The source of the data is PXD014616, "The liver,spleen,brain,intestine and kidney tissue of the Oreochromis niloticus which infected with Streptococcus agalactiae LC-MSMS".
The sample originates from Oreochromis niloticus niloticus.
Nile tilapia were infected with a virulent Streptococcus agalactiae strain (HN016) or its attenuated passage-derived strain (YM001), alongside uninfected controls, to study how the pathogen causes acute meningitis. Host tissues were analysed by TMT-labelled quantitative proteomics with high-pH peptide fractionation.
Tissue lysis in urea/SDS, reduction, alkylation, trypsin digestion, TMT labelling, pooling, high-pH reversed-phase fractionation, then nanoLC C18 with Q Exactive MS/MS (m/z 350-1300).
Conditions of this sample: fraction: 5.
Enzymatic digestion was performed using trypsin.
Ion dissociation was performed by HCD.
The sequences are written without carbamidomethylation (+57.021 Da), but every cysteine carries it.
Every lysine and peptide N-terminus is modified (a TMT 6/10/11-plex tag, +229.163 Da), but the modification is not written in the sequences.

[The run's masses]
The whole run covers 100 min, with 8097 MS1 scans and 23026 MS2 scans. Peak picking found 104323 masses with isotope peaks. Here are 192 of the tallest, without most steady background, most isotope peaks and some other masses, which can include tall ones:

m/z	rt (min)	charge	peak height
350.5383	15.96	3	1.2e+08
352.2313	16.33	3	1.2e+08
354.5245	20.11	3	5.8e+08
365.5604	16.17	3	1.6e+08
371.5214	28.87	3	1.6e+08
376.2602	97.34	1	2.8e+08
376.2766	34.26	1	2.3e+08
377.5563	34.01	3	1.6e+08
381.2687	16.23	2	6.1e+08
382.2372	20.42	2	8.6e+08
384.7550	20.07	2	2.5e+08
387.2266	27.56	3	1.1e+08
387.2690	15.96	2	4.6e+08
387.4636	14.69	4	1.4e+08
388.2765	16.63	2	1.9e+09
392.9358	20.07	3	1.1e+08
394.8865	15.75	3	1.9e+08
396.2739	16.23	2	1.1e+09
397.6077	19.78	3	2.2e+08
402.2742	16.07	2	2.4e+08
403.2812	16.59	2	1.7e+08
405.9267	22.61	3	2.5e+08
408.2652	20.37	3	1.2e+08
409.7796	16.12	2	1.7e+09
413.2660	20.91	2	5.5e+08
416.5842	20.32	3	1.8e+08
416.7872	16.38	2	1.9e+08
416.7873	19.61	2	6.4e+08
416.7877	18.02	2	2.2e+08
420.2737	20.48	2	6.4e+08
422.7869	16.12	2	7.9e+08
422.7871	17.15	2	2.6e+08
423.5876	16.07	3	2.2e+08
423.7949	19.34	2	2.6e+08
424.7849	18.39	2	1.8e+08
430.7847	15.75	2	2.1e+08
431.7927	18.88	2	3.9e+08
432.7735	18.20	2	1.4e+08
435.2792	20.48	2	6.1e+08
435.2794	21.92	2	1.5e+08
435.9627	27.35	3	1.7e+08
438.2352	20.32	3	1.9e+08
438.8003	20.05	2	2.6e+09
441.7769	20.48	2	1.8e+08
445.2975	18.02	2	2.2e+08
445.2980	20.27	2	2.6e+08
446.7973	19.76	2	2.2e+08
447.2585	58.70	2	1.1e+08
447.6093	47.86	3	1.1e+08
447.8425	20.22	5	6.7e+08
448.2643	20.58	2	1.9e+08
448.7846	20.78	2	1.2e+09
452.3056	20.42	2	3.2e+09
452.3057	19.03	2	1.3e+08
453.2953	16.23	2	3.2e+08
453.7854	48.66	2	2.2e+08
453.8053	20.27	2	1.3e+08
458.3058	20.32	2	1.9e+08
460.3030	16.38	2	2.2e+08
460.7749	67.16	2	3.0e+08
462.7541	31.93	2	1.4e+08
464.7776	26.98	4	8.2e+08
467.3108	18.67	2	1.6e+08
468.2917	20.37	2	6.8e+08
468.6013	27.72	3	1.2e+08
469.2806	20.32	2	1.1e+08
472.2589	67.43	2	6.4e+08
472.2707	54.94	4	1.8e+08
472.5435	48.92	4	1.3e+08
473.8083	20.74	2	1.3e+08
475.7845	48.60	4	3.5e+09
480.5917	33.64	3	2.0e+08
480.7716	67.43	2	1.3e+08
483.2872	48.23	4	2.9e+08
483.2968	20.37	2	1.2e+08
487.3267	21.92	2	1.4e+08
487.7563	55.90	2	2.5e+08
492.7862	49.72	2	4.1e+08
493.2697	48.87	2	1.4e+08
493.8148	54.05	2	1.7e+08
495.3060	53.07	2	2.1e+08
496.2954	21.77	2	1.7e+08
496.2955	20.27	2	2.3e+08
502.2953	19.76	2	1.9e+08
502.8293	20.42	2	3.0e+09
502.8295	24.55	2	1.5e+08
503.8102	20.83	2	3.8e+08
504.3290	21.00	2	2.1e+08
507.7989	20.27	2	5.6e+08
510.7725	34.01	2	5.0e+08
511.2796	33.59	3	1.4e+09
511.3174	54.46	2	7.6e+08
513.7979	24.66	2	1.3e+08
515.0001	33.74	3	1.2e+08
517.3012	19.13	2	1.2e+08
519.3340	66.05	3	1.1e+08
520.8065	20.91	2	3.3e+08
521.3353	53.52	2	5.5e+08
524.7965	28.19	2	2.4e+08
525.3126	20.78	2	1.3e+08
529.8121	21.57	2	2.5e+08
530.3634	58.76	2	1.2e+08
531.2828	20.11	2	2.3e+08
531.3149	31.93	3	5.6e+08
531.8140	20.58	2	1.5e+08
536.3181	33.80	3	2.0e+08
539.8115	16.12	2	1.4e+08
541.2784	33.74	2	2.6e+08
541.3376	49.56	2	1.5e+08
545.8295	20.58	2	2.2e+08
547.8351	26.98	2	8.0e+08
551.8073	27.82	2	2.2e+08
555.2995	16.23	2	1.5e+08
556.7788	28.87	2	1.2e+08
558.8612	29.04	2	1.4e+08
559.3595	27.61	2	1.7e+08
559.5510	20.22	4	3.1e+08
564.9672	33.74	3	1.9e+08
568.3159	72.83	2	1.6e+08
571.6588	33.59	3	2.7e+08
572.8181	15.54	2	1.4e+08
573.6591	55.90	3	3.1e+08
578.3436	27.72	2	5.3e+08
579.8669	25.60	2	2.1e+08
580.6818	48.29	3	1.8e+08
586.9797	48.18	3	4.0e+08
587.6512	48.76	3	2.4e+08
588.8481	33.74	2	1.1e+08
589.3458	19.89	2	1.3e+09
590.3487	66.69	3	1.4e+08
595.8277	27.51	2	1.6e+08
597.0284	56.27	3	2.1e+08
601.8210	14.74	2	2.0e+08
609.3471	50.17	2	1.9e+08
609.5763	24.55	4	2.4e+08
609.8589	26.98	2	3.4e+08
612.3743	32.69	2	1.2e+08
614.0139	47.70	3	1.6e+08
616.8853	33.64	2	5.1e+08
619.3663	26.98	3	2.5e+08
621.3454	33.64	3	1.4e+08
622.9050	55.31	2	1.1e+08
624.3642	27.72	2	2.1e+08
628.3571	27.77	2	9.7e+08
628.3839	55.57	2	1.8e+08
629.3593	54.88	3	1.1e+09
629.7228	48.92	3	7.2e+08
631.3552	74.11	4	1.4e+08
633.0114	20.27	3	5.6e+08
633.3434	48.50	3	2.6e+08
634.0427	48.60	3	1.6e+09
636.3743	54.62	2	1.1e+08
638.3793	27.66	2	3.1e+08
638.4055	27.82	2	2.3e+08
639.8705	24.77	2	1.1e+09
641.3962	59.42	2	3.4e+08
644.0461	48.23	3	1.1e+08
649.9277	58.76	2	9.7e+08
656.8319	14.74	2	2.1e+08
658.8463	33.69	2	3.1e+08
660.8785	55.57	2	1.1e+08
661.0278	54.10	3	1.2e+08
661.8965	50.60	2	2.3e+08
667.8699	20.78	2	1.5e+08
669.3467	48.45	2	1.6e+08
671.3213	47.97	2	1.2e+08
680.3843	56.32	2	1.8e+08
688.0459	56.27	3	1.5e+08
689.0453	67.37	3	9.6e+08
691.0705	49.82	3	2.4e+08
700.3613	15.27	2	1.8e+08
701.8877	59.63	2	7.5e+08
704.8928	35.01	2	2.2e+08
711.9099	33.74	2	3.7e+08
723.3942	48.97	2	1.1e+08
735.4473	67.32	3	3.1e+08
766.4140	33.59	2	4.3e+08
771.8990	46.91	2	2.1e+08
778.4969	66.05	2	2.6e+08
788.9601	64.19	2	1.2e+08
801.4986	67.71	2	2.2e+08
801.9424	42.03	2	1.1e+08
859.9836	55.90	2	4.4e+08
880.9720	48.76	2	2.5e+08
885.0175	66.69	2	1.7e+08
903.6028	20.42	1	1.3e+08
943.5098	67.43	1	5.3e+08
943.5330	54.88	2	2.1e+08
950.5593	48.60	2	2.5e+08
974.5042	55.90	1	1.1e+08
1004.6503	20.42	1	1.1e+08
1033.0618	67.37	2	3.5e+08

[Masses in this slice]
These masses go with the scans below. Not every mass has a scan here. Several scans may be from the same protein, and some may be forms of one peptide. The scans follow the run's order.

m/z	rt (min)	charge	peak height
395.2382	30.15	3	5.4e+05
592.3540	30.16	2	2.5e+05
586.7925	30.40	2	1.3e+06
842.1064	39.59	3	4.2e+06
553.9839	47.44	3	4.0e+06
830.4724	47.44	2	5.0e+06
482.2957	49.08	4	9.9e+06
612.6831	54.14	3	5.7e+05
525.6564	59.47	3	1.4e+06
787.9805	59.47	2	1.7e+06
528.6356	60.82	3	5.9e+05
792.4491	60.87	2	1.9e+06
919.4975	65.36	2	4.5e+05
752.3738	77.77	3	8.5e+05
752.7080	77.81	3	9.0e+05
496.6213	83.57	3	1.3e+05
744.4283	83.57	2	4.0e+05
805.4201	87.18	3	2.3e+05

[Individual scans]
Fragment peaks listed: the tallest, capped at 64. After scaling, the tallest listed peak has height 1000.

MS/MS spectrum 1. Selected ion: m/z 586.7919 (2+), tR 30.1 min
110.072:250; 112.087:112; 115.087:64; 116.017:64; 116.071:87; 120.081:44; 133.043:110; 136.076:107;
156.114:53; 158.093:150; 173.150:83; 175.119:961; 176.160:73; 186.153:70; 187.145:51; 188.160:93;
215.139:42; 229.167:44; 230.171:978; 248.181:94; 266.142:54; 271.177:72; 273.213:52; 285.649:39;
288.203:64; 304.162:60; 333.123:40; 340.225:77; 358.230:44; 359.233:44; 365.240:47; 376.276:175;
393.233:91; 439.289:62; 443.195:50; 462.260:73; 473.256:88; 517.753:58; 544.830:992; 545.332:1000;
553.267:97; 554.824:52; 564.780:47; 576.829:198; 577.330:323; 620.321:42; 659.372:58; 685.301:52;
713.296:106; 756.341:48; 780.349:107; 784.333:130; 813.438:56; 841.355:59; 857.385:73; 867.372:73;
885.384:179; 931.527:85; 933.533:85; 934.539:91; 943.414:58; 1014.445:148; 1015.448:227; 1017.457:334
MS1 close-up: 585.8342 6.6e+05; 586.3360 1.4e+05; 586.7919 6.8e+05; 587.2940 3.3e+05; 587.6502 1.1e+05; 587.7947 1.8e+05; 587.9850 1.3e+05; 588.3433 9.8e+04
Peaks accounted for: y1 +R (175.119) | y2 +L (288.203) | y5 +CAT (620.321) | y6 +C (780.349) | b1 +Y (393.233) | b2 +C (553.267) | b3 +C (713.296) | b4 +A (784.333) | b5 +T (885.384) | y1-NH3 (158.093) | y2-NH3 (271.177) | b5-H2O (867.372) | a1 (365.240) | a3 (685.301) | a4 (756.341) | a5 (857.385) | internal CAT (333.123) | immonium R-NH3 (112.087) | immonium C(cam) (133.043) | immonium Y (136.076) | whole tag (230.171)
Peptide call: YCCATLR (very strong, 99%)

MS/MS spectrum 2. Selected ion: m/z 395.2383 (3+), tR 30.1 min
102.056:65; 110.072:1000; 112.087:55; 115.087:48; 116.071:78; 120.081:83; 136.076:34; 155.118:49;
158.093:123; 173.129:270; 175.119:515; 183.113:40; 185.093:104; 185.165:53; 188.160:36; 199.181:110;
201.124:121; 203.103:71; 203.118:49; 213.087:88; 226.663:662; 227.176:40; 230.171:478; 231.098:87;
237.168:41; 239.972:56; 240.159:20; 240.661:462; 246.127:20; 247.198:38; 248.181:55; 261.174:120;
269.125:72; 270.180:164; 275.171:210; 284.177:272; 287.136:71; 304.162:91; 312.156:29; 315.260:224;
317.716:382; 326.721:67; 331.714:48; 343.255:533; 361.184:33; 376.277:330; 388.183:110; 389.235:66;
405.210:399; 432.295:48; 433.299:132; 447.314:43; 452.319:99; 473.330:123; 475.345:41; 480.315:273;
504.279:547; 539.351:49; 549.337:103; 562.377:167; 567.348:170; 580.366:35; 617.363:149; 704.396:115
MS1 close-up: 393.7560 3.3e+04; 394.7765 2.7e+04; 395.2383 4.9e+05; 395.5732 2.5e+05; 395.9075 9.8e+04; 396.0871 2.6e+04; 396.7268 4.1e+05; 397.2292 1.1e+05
Peaks accounted for: y1 +R (175.119) | y2 +E (304.162) | y3 +T (405.210) | y4 +V (504.279) | y5 +L (617.363) | y6 +S (704.396) | b1 +L (343.255) | b2 +H (480.315) | b2(2+) (240.661) | b3 +S (567.348) | b3(2+) (284.177) | y1-NH3 (158.093) | y2-NH3 (287.136) | y3-NH3 (388.183) | b3-H2O (549.337) | b3-H2O(2+) (275.171) | b4-H2O(2+) (331.714) | a1 (315.260) | a2 (452.319) | a3 (539.351) | p-H2O(3+) (389.235) | internal SL-CO (173.129) | internal SL-H2O (183.113) | internal SL (201.124) | internal TE-CO (203.103) | internal TE-H2O (213.087) | internal TE (231.098) | immonium E (102.056) | immonium H (110.072) | immonium R-NH3 (112.087) | whole tag (230.171)
Peptide call: LHSLVTER (very strong, 99%)

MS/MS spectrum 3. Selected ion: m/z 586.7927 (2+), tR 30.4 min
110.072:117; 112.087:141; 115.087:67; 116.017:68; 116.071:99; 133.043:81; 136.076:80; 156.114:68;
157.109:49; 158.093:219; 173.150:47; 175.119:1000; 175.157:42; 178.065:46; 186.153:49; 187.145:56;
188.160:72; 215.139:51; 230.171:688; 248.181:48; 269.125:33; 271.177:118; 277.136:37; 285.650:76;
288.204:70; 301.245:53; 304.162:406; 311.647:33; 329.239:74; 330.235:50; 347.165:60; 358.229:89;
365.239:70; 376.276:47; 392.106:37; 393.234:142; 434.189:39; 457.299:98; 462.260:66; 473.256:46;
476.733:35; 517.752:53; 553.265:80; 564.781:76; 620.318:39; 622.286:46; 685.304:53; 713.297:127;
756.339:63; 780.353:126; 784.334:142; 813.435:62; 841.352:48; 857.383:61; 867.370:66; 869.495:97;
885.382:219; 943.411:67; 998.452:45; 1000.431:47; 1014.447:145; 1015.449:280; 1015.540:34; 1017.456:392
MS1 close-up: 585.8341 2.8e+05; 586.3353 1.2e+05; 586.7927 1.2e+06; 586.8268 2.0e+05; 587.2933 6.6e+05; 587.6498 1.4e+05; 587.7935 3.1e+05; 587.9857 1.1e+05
Same precursor as scan 1 and at about the same time. Recurring here: scan 1's b2, b3, b4, b5, y1, y2, y5 and y6.
Peaks accounted for: y1 +R (175.119) | y2 +L (288.204) | y5 +CAT (620.318) | y6 +C (780.353) | b1 +Y (393.234) | b2 +C (553.265) | b3 +C (713.297) | b4 +A (784.334) | b5 +T (885.382) | y1-H2O (157.109) | y1-NH3 (158.093) | y2-NH3 (271.177) | b5-H2O (867.370) | a1 (365.239) | a3 (685.304) | a4 (756.339) | a5 (857.383) | internal CCA (392.106) | immonium R-NH3 (112.087) | immonium C(cam) (133.043) | immonium Y (136.076) | whole tag (230.171)
Peptide call: YCCATLR (very strong, 99%)

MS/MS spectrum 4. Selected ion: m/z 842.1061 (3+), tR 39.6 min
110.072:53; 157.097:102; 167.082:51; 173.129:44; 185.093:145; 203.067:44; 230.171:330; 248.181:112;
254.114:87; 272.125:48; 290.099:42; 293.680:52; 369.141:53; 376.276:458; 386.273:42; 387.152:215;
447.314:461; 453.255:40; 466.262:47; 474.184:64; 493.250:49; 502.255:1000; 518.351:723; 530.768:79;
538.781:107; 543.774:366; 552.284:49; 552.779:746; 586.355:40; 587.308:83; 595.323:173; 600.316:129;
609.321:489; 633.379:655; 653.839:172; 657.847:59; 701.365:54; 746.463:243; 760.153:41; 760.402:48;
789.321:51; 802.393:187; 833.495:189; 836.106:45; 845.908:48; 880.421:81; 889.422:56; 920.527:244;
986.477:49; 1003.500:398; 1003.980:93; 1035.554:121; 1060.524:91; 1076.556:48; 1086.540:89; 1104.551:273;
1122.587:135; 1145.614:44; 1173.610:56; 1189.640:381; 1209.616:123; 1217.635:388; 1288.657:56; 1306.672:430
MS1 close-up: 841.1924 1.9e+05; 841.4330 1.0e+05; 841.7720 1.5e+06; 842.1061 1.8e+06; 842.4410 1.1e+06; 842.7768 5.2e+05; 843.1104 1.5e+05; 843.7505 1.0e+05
Peaks accounted for: y1 +K (376.276) | y2 +A (447.314) | y3 +A (518.351) | y4 +D (633.379) | y5 +L (746.463) | y6 +S (833.495) | y7 +S (920.527) | y8 +D (1035.554) | y9 +S (1122.587) | y10 +S (1209.616) | y11 +P (1306.672) | y11(2+) (653.839) | b1 +R (386.273) | b3 +AE (586.355) | b3(2+) (293.680) | b8 (1003.500) | b8(2+) (502.255) | b9 +T (1104.551) | b9(2+) (552.779) | b10 +L (1217.635) | b10(2+) (609.321) | b11(2+) +P (657.847) | b12(2+) +S (701.365) | b14(2+) +SD (802.393) | b15(2+) +S (845.908) | b16(2+) +S (889.422) | y11-H2O (1288.657) | y20-H2O(2+) (1060.524) | b8-NH3 (986.477) | b8-H2O(2+) (493.250) | b9-H2O (1086.540) | b9-H2O(2+) (543.774) | b10-H2O(2+) (600.316) | b16-H2O(2+) (880.421) | a9 (1076.556) | a10 (1189.640) | internal PS-CO (157.097) | internal PS-H2O (167.082) | internal PS (185.093) | internal SD (203.067) | internal AEA-H2O (254.114) | internal AEA (272.125) | internal SSD (290.099) | internal PSSD (387.152) | internal PSSDS (474.184) | whole tag (230.171)
Peptide call: RAEAGSSDTLPSSDSSLDAAK isolated at M+1 (very strong, 99%)

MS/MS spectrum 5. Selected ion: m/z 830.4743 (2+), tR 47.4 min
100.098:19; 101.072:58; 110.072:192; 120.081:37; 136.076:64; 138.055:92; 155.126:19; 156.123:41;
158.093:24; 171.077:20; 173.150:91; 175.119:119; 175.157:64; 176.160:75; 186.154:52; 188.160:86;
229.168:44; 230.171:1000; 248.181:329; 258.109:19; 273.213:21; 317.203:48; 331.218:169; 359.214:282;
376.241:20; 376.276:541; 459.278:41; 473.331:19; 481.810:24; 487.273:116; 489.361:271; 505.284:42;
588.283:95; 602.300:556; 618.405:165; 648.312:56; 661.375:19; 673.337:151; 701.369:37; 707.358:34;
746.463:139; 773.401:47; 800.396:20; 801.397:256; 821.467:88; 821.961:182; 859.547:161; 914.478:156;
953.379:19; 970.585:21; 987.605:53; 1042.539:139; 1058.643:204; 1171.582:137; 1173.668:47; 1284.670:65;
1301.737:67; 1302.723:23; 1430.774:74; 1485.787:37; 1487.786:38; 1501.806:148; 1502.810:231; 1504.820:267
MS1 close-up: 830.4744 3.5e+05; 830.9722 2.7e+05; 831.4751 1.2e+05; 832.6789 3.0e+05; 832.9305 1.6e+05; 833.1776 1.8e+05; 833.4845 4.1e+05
Peaks accounted for: y1 +K (376.276) | y2 +L (489.361) | y3 +E (618.405) | y4 +Q (746.463) | y5 +L (859.547) | y6 +Q (987.605) | y7 +A (1058.643) | y8 +D (1173.668) | y9 +Q (1301.737) | b1 +E (359.214) | b2 +Q (487.273) | b3 +D (602.300) | b4 +A (673.337) | b5 +Q (801.397) | b6 +L (914.478) | b7 +Q (1042.539) | b8 +E (1171.582) | b9 +L (1284.670) | y6-NH3 (970.585) | a1 (331.218) | a2 (459.278) | a5 (773.401) | p-H2O(2+) (821.467) | p-NH3(2+) (821.961) | internal QE (258.109) | immonium Q (101.072) | whole tag (230.171)
Peptide call: EQDAQLQELK (very strong, 99%)

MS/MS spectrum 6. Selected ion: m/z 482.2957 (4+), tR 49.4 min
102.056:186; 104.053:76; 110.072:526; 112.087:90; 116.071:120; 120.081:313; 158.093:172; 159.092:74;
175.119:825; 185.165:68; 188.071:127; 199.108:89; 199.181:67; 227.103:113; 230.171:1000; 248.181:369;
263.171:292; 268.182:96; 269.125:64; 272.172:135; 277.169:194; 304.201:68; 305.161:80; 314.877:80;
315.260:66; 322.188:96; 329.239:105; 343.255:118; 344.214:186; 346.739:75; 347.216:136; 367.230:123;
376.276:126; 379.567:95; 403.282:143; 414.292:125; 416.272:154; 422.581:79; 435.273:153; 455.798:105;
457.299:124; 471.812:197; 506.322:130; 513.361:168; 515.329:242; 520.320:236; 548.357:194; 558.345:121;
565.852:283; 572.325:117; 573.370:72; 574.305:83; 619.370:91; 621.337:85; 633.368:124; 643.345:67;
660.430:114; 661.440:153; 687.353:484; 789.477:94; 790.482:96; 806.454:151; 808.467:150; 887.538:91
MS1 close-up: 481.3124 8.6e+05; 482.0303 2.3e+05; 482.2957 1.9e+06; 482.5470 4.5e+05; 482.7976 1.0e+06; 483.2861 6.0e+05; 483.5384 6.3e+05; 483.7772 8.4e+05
Peaks accounted for: y1 +R (175.119) | y2 +F (322.188) | y3 +I (435.273) | y4 +L (548.357) | y5 +I (661.440) | y6 +E (790.482) | y7 +P (887.538) | y9(4+) +KE (344.214) | b1 +V (329.239) | b2 +S (416.272) | b3(2+) +H (277.169) | b4(2+) +K (455.798) | b4(3+) (304.201) | b5(2+) +E (520.320) | b5(3+) (347.216) | b6(3+) +P (379.567) | b7(2+) +E (633.368) | b7(3+) (422.581) | y1-NH3 (158.093) | y2-NH3 (305.161) | immonium E (102.056) | immonium H (110.072) | immonium R-NH3 (112.087) | immonium F (120.081) | whole tag (230.171)
Peptide call: VSHKEPEILIFR (very strong, 99%)

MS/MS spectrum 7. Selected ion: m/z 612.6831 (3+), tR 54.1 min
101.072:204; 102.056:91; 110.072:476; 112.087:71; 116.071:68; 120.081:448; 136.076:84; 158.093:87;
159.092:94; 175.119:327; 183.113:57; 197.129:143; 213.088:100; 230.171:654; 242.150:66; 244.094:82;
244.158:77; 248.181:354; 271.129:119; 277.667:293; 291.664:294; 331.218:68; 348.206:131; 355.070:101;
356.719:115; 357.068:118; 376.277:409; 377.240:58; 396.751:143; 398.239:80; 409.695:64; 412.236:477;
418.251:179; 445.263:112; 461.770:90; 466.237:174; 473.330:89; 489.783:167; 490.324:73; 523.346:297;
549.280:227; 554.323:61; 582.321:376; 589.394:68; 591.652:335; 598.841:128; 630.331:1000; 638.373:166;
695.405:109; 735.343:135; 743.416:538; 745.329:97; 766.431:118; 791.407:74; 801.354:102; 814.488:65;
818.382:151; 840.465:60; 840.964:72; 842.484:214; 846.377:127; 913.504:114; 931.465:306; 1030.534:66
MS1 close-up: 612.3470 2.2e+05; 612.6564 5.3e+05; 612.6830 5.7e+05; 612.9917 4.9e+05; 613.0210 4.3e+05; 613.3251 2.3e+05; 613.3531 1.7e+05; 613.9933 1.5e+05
Peaks accounted for: y1 +K (376.277) | y2 +F (523.346) | y3 +D (638.373) | y4 +Q (766.431) | y5 +F (913.504) | b2 +NT (445.263) | b3 +H (582.321) | b3(2+) (291.664) | b4 +I (695.405) | b4(2+) (348.206) | b5(2+) +Q (412.236) | b6(2+) +V (461.770) | a3 (554.323) | immonium Q (101.072) | immonium H (110.072) | immonium F (120.081) | whole tag (230.171)
Peptide call: NTHIQVFQDFK isolated at M+1 (very strong, 98%)

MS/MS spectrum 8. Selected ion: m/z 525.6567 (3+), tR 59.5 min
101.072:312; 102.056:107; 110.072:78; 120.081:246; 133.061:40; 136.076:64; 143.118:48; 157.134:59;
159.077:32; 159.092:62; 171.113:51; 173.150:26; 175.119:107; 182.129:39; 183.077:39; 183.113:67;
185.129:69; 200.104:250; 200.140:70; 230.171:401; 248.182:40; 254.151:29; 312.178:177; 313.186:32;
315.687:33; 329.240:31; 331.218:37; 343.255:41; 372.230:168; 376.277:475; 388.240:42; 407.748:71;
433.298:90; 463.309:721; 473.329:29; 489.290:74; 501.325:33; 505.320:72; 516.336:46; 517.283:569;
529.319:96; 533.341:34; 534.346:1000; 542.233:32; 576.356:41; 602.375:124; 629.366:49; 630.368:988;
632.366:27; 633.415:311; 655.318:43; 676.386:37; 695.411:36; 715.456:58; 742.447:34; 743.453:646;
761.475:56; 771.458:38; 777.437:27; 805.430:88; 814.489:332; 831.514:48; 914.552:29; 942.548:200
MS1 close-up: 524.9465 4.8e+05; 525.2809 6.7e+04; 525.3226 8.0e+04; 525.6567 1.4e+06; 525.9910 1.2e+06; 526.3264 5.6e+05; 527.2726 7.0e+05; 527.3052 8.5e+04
Peaks accounted for: y1 +K (376.277) | y2 +S (463.309) | y3 +A (534.346) | y4 +V (633.415) | y5 +Q (761.475) | b1 +T (331.218) | b2 +G (388.240) | b3 +E (517.283) | b4 +I (630.368) | b5 +L (743.453) | b6 +A (814.489) | b7 +Q (942.548) | y3-H2O (516.336) | a3 (489.290) | a4 (602.375) | a5 (715.456) | a7 (914.552) | internal VA-CO (143.118) | internal LA-CO (157.134) | internal AS (159.077) | internal VA (171.113) | internal LA (185.129) | internal AQ (200.104) | internal LAQ (313.186) | immonium Q (101.072) | immonium E (102.056) | whole tag (230.171)
Peptide call: TGEILAQVASK (very strong, 99%)

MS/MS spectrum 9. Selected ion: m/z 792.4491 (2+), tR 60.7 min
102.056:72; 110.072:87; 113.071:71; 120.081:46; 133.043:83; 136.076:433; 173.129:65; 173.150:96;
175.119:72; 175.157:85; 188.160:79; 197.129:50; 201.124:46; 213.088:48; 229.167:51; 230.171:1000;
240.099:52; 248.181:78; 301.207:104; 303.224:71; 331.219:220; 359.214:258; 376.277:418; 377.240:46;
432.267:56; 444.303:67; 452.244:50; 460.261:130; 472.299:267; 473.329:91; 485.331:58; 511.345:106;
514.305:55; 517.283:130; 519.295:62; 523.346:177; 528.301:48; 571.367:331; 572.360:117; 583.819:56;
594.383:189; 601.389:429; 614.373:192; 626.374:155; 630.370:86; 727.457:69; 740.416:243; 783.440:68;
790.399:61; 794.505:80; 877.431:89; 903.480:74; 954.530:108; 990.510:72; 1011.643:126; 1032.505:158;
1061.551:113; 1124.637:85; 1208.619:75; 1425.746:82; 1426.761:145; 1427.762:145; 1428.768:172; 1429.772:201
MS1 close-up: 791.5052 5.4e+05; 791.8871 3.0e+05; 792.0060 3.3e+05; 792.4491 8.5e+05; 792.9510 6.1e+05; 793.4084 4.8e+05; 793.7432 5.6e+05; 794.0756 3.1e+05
Peaks accounted for: y1 +K (376.277) | y2 +F (523.346) | y3 +A (594.383) | y5 +SI (794.505) | y6 +C (954.530) | y8 +GI (1124.637) | b1 +T (331.219) | b2 +E (460.261) | b3 +G (517.283) | b4 +I (630.370) | b5 +C (790.399) | b6 +S (877.431) | b7 +I (990.510) | b8 +A (1061.551) | b9 +F (1208.619) | a1 (303.224) | a2 (432.267) | p-H2O(2+) (783.440) | immonium E (102.056) | immonium F (120.081) | immonium C(cam) (133.043) | whole tag (230.171)
Peptide call: TEGICSIAFK (very strong, 99%)

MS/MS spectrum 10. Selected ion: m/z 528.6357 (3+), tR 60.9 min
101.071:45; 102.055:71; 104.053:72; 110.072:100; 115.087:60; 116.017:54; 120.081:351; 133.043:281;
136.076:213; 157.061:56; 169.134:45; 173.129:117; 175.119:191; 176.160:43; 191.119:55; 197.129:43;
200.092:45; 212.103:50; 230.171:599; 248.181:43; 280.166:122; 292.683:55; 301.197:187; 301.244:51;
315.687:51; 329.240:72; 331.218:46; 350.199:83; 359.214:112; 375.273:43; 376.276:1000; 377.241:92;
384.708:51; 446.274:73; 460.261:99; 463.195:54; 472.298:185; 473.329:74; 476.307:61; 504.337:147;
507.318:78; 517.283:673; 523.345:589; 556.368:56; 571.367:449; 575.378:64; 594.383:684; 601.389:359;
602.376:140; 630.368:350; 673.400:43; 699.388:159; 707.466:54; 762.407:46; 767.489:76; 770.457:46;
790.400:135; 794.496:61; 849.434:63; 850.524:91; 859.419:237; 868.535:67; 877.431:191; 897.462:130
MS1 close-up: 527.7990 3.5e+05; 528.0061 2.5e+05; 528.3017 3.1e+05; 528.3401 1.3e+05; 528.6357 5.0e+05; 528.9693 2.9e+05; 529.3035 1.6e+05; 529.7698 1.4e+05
Same neutral mass as scan 9, in a different charge state and at about the same time. The peaks in common include scan 9's b3, b4, b5, b6, y1, y2, y3 and y5.
Peaks accounted for: y1 +K (376.276) | y2 +F (523.345) | y3 +A (594.383) | y4 +I (707.466) | y5 +S (794.496) | b1 +T (331.218) | b2 +E (460.261) | b3 +G (517.283) | b4 +I (630.368) | b5 +C (790.400) | b6 +S (877.431) | b6-H2O (859.419) | a4 (602.376) | a5 (762.407) | a6 (849.434) | immonium E (102.055) | immonium F (120.081) | immonium C(cam) (133.043) | whole tag (230.171)
Peptide call: TEGICSIAFK (very strong, 99%)
Looks chimeric with: EIVPVTIPQK [z=3] - b2 (472.298) | y2 (504.337) | b3 (571.367) | y3 (601.389) | b5 (767.489) | b6 (868.535)

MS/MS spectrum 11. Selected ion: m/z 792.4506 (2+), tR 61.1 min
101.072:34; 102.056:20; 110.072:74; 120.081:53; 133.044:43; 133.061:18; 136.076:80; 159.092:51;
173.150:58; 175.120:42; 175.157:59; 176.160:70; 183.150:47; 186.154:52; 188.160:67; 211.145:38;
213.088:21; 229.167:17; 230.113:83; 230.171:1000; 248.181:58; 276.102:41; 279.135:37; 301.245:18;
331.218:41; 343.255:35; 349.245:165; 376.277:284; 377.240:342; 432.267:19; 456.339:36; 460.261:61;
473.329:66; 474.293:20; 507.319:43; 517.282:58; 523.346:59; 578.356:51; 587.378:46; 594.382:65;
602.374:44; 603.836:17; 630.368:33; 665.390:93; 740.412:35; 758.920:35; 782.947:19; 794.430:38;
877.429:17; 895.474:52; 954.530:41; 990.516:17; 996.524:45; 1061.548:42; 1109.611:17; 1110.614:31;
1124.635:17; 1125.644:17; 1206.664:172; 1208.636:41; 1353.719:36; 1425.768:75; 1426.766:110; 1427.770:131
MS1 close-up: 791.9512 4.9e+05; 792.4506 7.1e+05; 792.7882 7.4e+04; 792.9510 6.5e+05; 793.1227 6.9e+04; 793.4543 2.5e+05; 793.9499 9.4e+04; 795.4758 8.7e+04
Same neutral mass as scan 10, in a different charge state and at about the same time. Recurring here: that scan's b1, b2, b3, b4, b6, y1, y2 and y3.
Peaks accounted for: y1 +K (376.277) | y2 +F (523.346) | y3 +A (594.382) | y6 +CSI (954.530) | y8 +GI (1124.635) | b1 +T (331.218) | b2 +E (460.261) | b3 +G (517.282) | b4 +I (630.368) | b6 +CS (877.429) | b7 +I (990.516) | b8 +A (1061.548) | a2 (432.267) | a4 (602.374) | immonium E (102.056) | immonium F (120.081) | immonium C(cam) (133.044) | whole tag (230.171) | y8 iso1 (1125.644)
Peptide call: TEGICSIAFK (very strong, 99%)

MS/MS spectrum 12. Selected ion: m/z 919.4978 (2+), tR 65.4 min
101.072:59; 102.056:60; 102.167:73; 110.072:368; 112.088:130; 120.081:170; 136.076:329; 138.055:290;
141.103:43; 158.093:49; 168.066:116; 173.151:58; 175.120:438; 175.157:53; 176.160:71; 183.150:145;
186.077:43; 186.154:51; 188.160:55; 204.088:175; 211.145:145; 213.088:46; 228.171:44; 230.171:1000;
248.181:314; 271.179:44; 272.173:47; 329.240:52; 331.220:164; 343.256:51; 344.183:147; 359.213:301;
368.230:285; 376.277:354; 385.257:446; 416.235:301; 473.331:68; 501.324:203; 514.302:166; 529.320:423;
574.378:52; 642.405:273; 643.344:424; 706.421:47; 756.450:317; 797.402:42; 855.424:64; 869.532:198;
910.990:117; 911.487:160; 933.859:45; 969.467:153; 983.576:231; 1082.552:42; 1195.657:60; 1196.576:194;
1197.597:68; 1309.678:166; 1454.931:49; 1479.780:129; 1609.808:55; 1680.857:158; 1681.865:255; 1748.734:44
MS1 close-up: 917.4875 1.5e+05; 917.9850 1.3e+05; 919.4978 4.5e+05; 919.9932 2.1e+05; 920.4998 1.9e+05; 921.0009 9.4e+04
Peaks accounted for: y1 +R (175.120) | y3 +PL (385.257) | y4 +E (514.302) | y5 +E (643.344) | y7 +PD (855.424) | y8 +N (969.467) | y9 +I (1082.552) | y11 +IN (1309.678) | y13 +GI (1479.780) | b1 +E (359.213) | b2 +G (416.235) | b3 +I (529.320) | b4 +I (642.405) | b5 +N (756.450) | b6 +I (869.532) | b7 +N (983.576) | b9 +PD (1195.657) | y1-NH3 (158.093) | y2-NH3 (271.179) | y3-NH3 (368.230) | a1 (331.220) | a3 (501.324) | p-NH3(2+) (910.990) | internal PL-CO (183.150) | internal PL (211.145) | internal PD (213.088) | immonium E (102.056) | immonium R-NH3 (112.088) | whole tag (230.171) | p-NH3(2+) iso1 (911.487)
Peptide call: EGIININPDEEPLR (very strong, 99%)

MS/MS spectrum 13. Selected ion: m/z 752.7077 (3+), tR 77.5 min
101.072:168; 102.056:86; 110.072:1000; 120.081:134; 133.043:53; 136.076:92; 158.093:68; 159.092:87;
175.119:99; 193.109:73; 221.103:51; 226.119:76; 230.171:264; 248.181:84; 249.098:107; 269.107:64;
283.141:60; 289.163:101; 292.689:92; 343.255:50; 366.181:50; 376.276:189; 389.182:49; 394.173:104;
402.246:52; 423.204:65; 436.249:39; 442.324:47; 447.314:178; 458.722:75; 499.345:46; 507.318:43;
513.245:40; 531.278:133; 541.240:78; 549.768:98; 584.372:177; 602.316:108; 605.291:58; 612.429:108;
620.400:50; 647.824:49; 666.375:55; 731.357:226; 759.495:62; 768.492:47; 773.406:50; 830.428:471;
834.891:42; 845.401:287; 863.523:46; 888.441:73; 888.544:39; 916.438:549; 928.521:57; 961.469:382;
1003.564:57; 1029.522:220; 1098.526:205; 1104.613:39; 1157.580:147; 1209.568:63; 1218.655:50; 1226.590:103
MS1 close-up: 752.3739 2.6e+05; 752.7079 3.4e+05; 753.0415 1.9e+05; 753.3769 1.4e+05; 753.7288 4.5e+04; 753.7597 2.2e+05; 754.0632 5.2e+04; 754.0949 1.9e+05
Peaks accounted for: y1 +R (175.119) | y3 +GG (289.163) | y4 +L (402.246) | y7 +GQW (773.406) | y8 +G (830.428) | y9 +M (961.469) | y10 +H (1098.526) | y10(2+) (549.768) | y11 +Q (1226.590) | b2 +WD (531.278) | b3 +A (602.316) | b4 +E (731.357) | b5 +N (845.401) | b6 +A (916.438) | b7 +I (1029.522) | b8 +Q (1157.580) | b9(2+) +H (647.824) | y1-NH3 (158.093) | y11-NH3 (1209.568) | a6 (888.441) | internal HM (269.107) | immonium Q (101.072) | immonium E (102.056) | immonium H (110.072) | immonium W (159.092) | whole tag (230.171)
Peptide call: WDAENAIQHMGGQWLGGR isolated at M+1 (very strong, 99%)

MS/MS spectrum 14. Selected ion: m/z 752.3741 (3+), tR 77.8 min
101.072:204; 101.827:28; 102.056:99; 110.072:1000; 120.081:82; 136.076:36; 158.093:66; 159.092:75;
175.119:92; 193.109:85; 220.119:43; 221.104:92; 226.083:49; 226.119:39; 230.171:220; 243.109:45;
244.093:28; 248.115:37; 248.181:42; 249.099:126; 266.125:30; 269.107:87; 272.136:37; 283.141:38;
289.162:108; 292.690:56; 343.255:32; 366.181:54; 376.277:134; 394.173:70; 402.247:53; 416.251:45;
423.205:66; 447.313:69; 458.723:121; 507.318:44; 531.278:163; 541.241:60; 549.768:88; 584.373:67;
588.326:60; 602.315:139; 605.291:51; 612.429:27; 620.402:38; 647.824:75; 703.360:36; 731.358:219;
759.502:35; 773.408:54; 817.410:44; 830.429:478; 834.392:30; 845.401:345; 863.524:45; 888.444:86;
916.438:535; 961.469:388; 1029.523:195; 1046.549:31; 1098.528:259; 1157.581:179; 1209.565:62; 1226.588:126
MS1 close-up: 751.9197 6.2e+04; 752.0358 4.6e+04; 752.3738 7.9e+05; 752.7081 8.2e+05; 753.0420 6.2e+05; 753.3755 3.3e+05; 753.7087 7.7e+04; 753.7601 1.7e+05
Peaks accounted for: y1 +R (175.119) | y3 +GG (289.162) | y4 +L (402.247) | y5 +W (588.326) | y7 +GQ (773.408) | y8 +G (830.429) | y9 +M (961.469) | y10 +H (1098.528) | y10(2+) (549.768) | y11 +Q (1226.588) | b1 +W (416.251) | b2 +D (531.278) | b3 +A (602.315) | b4 +E (731.358) | b5 +N (845.401) | b6 +A (916.438) | b7 +I (1029.523) | b8 +Q (1157.581) | b9(2+) +H (647.824) | b13(2+) (834.392) | y1-NH3 (158.093) | y3-NH3 (272.136) | y11-NH3 (1209.565) | a4 (703.360) | a5 (817.410) | a6 (888.444) | internal EN-H2O (226.083) | internal GGQ (243.109) | internal EN (244.093) | internal QH (266.125) | internal HM (269.107) | immonium Q (101.072) | immonium E (102.056) | immonium H (110.072) | immonium W (159.092) | whole tag (230.171)
Peptide call: WDAENAIQHMGGQWLGGR (very strong, 99%)

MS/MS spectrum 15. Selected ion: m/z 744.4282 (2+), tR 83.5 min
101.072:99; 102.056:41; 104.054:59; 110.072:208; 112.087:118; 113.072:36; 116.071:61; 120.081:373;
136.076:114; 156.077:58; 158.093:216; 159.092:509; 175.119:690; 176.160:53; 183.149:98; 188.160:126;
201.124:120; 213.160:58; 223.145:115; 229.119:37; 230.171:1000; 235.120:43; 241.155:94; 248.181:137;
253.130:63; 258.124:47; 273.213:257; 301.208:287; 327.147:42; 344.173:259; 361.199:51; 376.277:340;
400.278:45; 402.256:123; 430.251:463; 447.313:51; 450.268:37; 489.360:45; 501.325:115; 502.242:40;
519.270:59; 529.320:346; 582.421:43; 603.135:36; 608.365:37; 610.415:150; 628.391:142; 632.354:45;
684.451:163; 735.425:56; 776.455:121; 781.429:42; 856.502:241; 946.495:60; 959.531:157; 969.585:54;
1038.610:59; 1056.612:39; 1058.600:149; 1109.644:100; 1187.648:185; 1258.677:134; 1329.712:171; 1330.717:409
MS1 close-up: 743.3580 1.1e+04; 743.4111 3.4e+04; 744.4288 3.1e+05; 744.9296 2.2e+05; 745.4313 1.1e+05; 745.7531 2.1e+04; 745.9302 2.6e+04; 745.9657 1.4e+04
Peaks accounted for: y1 +R (175.119) | y2 +W (361.199) | y4 +SA (519.270) | y5 +I (632.354) | y8 +VDI (959.531) | y9 +V (1058.600) | y10 +E (1187.648) | b1 +A (301.208) | b2 +E (430.251) | b3 +V (529.320) | b4 +V (628.391) | b6 +DI (856.502) | b7 +I (969.585) | b8 +S (1056.612) | y1-NH3 (158.093) | y2-NH3 (344.173) | y4-NH3 (502.242) | b8-H2O (1038.610) | b9-H2O (1109.644) | a1 (273.213) | a2 (402.256) | a3 (501.325) | p-H2O(2+) (735.425) | internal IS (201.124) | internal EV (229.119) | internal AW (258.124) | immonium E (102.056) | immonium R-NH3 (112.087) | immonium W (159.092) | whole tag (230.171)
Peptide call: AEVVDIISAWR (very strong, 99%)

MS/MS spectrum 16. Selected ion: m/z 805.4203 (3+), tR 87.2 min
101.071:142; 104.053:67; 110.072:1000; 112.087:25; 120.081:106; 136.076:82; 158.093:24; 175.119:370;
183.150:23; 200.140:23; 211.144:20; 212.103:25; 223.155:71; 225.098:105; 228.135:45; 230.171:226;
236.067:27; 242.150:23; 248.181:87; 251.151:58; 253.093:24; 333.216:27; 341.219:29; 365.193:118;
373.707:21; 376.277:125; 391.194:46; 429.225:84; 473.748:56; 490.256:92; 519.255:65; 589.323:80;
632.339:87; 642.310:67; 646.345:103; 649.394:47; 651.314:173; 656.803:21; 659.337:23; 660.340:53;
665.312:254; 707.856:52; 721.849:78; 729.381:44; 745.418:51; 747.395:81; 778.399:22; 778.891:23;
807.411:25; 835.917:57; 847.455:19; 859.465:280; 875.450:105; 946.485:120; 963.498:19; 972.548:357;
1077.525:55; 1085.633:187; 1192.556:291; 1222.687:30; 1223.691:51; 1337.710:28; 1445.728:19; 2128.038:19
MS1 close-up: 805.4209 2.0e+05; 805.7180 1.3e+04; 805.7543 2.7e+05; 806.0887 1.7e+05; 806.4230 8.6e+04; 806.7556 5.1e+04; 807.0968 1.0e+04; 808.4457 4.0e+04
Peaks accounted for: y1 +R (175.119) | y3 +TD (391.194) | y4 +Q (519.255) | y5 +L (632.339) | y6 +I (745.418) | y7 +N (859.465) | y8 +I (972.548) | y9 +L (1085.633) | y10 +H (1222.687) | y11 +D (1337.710) | b2 +ME (490.256) | b3 +V (589.323) | b4 +G (646.345) | b5 +T (747.395) | b6 +Q (875.450) | b7 +A (946.485) | b8 +M (1077.525) | b9 +D (1192.556) | b10(2+) +H (665.312) | b11(2+) +L (721.849) | b12(2+) +I (778.399) | y1-NH3 (158.093) | b5-H2O (729.381) | b10-NH3(2+) (656.803) | a1 (333.216) | a6 (847.455) | internal IN-CO (200.140) | internal HL-CO (223.155) | internal DH-CO (225.098) | internal IN (228.135) | internal LQ (242.150) | internal HL (251.151) | internal DH (253.093) | internal LIN (341.219) | immonium Q (101.071) | immonium M (104.053) | immonium H (110.072) | immonium R-NH3 (112.087) | whole tag (230.171)
Peptide call: MEVGTQAMDHLINILQTDR (very strong, 99%)

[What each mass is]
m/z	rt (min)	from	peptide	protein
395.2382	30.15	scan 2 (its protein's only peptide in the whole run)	LHSLVTER	MRPL45 (rests on one peptide)
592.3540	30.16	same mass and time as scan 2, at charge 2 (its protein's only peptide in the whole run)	LHSLVTER	MRPL45 (rests on one peptide)
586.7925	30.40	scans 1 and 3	YCCATLR	Complement C3 (A0A1D8V6Y7)
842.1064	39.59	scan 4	RAEAGSSDTLPSSDSSLDAAK isolated at M+1	USO1
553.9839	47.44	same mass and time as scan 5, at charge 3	EQDAQLQELK	USO1
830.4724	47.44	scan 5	EQDAQLQELK	USO1
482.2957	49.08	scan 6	VSHKEPEILIFR	Complement C3 (A0A1D8V6Y7)
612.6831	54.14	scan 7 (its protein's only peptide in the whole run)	NTHIQVFQDFK isolated at M+1	ptpn9b (rests on one peptide)
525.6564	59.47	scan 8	TGEILAQVASK	PRPF6
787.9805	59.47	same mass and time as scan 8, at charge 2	TGEILAQVASK	PRPF6
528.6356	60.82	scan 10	TEGICSIAFK	Complement C3 (A0A1D8V6Y7)
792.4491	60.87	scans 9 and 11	TEGICSIAFK	Complement C3 (A0A1D8V6Y7)
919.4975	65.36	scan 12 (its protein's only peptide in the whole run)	EGIININPDEEPLR	ptpn9b (rests on one peptide)
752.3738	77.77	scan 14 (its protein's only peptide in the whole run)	WDAENAIQHMGGQWLGGR	tia1 (rests on one peptide)
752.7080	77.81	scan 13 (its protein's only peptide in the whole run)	WDAENAIQHMGGQWLGGR isolated at M+1	tia1 (rests on one peptide)
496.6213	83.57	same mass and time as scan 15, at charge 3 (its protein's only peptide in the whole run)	AEVVDIISAWR	focad (rests on one peptide)
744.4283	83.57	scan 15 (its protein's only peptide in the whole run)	AEVVDIISAWR	focad (rests on one peptide)
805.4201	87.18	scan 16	MEVGTQAMDHLINILQTDR	USO1

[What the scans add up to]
- Scans 1, 3, 6, 9, 10 and 11: 3 peptides of Complement C3 (LOC100709003, A0A1D8V6Y7). These scans cover residues 748-754, 989-998 and 1570-1581 of its 1786 residues.
- Scans 4, 5 and 16: 3 peptides of General vesicular transport factor p115 (USO1, A0A669E2K0). These scans cover residues 55-73, 688-697 and 842-862 of its 977 residues.
- Scans 7 and 12: 2 peptides of Tyrosine-protein phosphatase non-receptor type 9 (ptpn9b, A0A669BT92). These scans cover residues 58-71 and 571-581 of its 725 residues.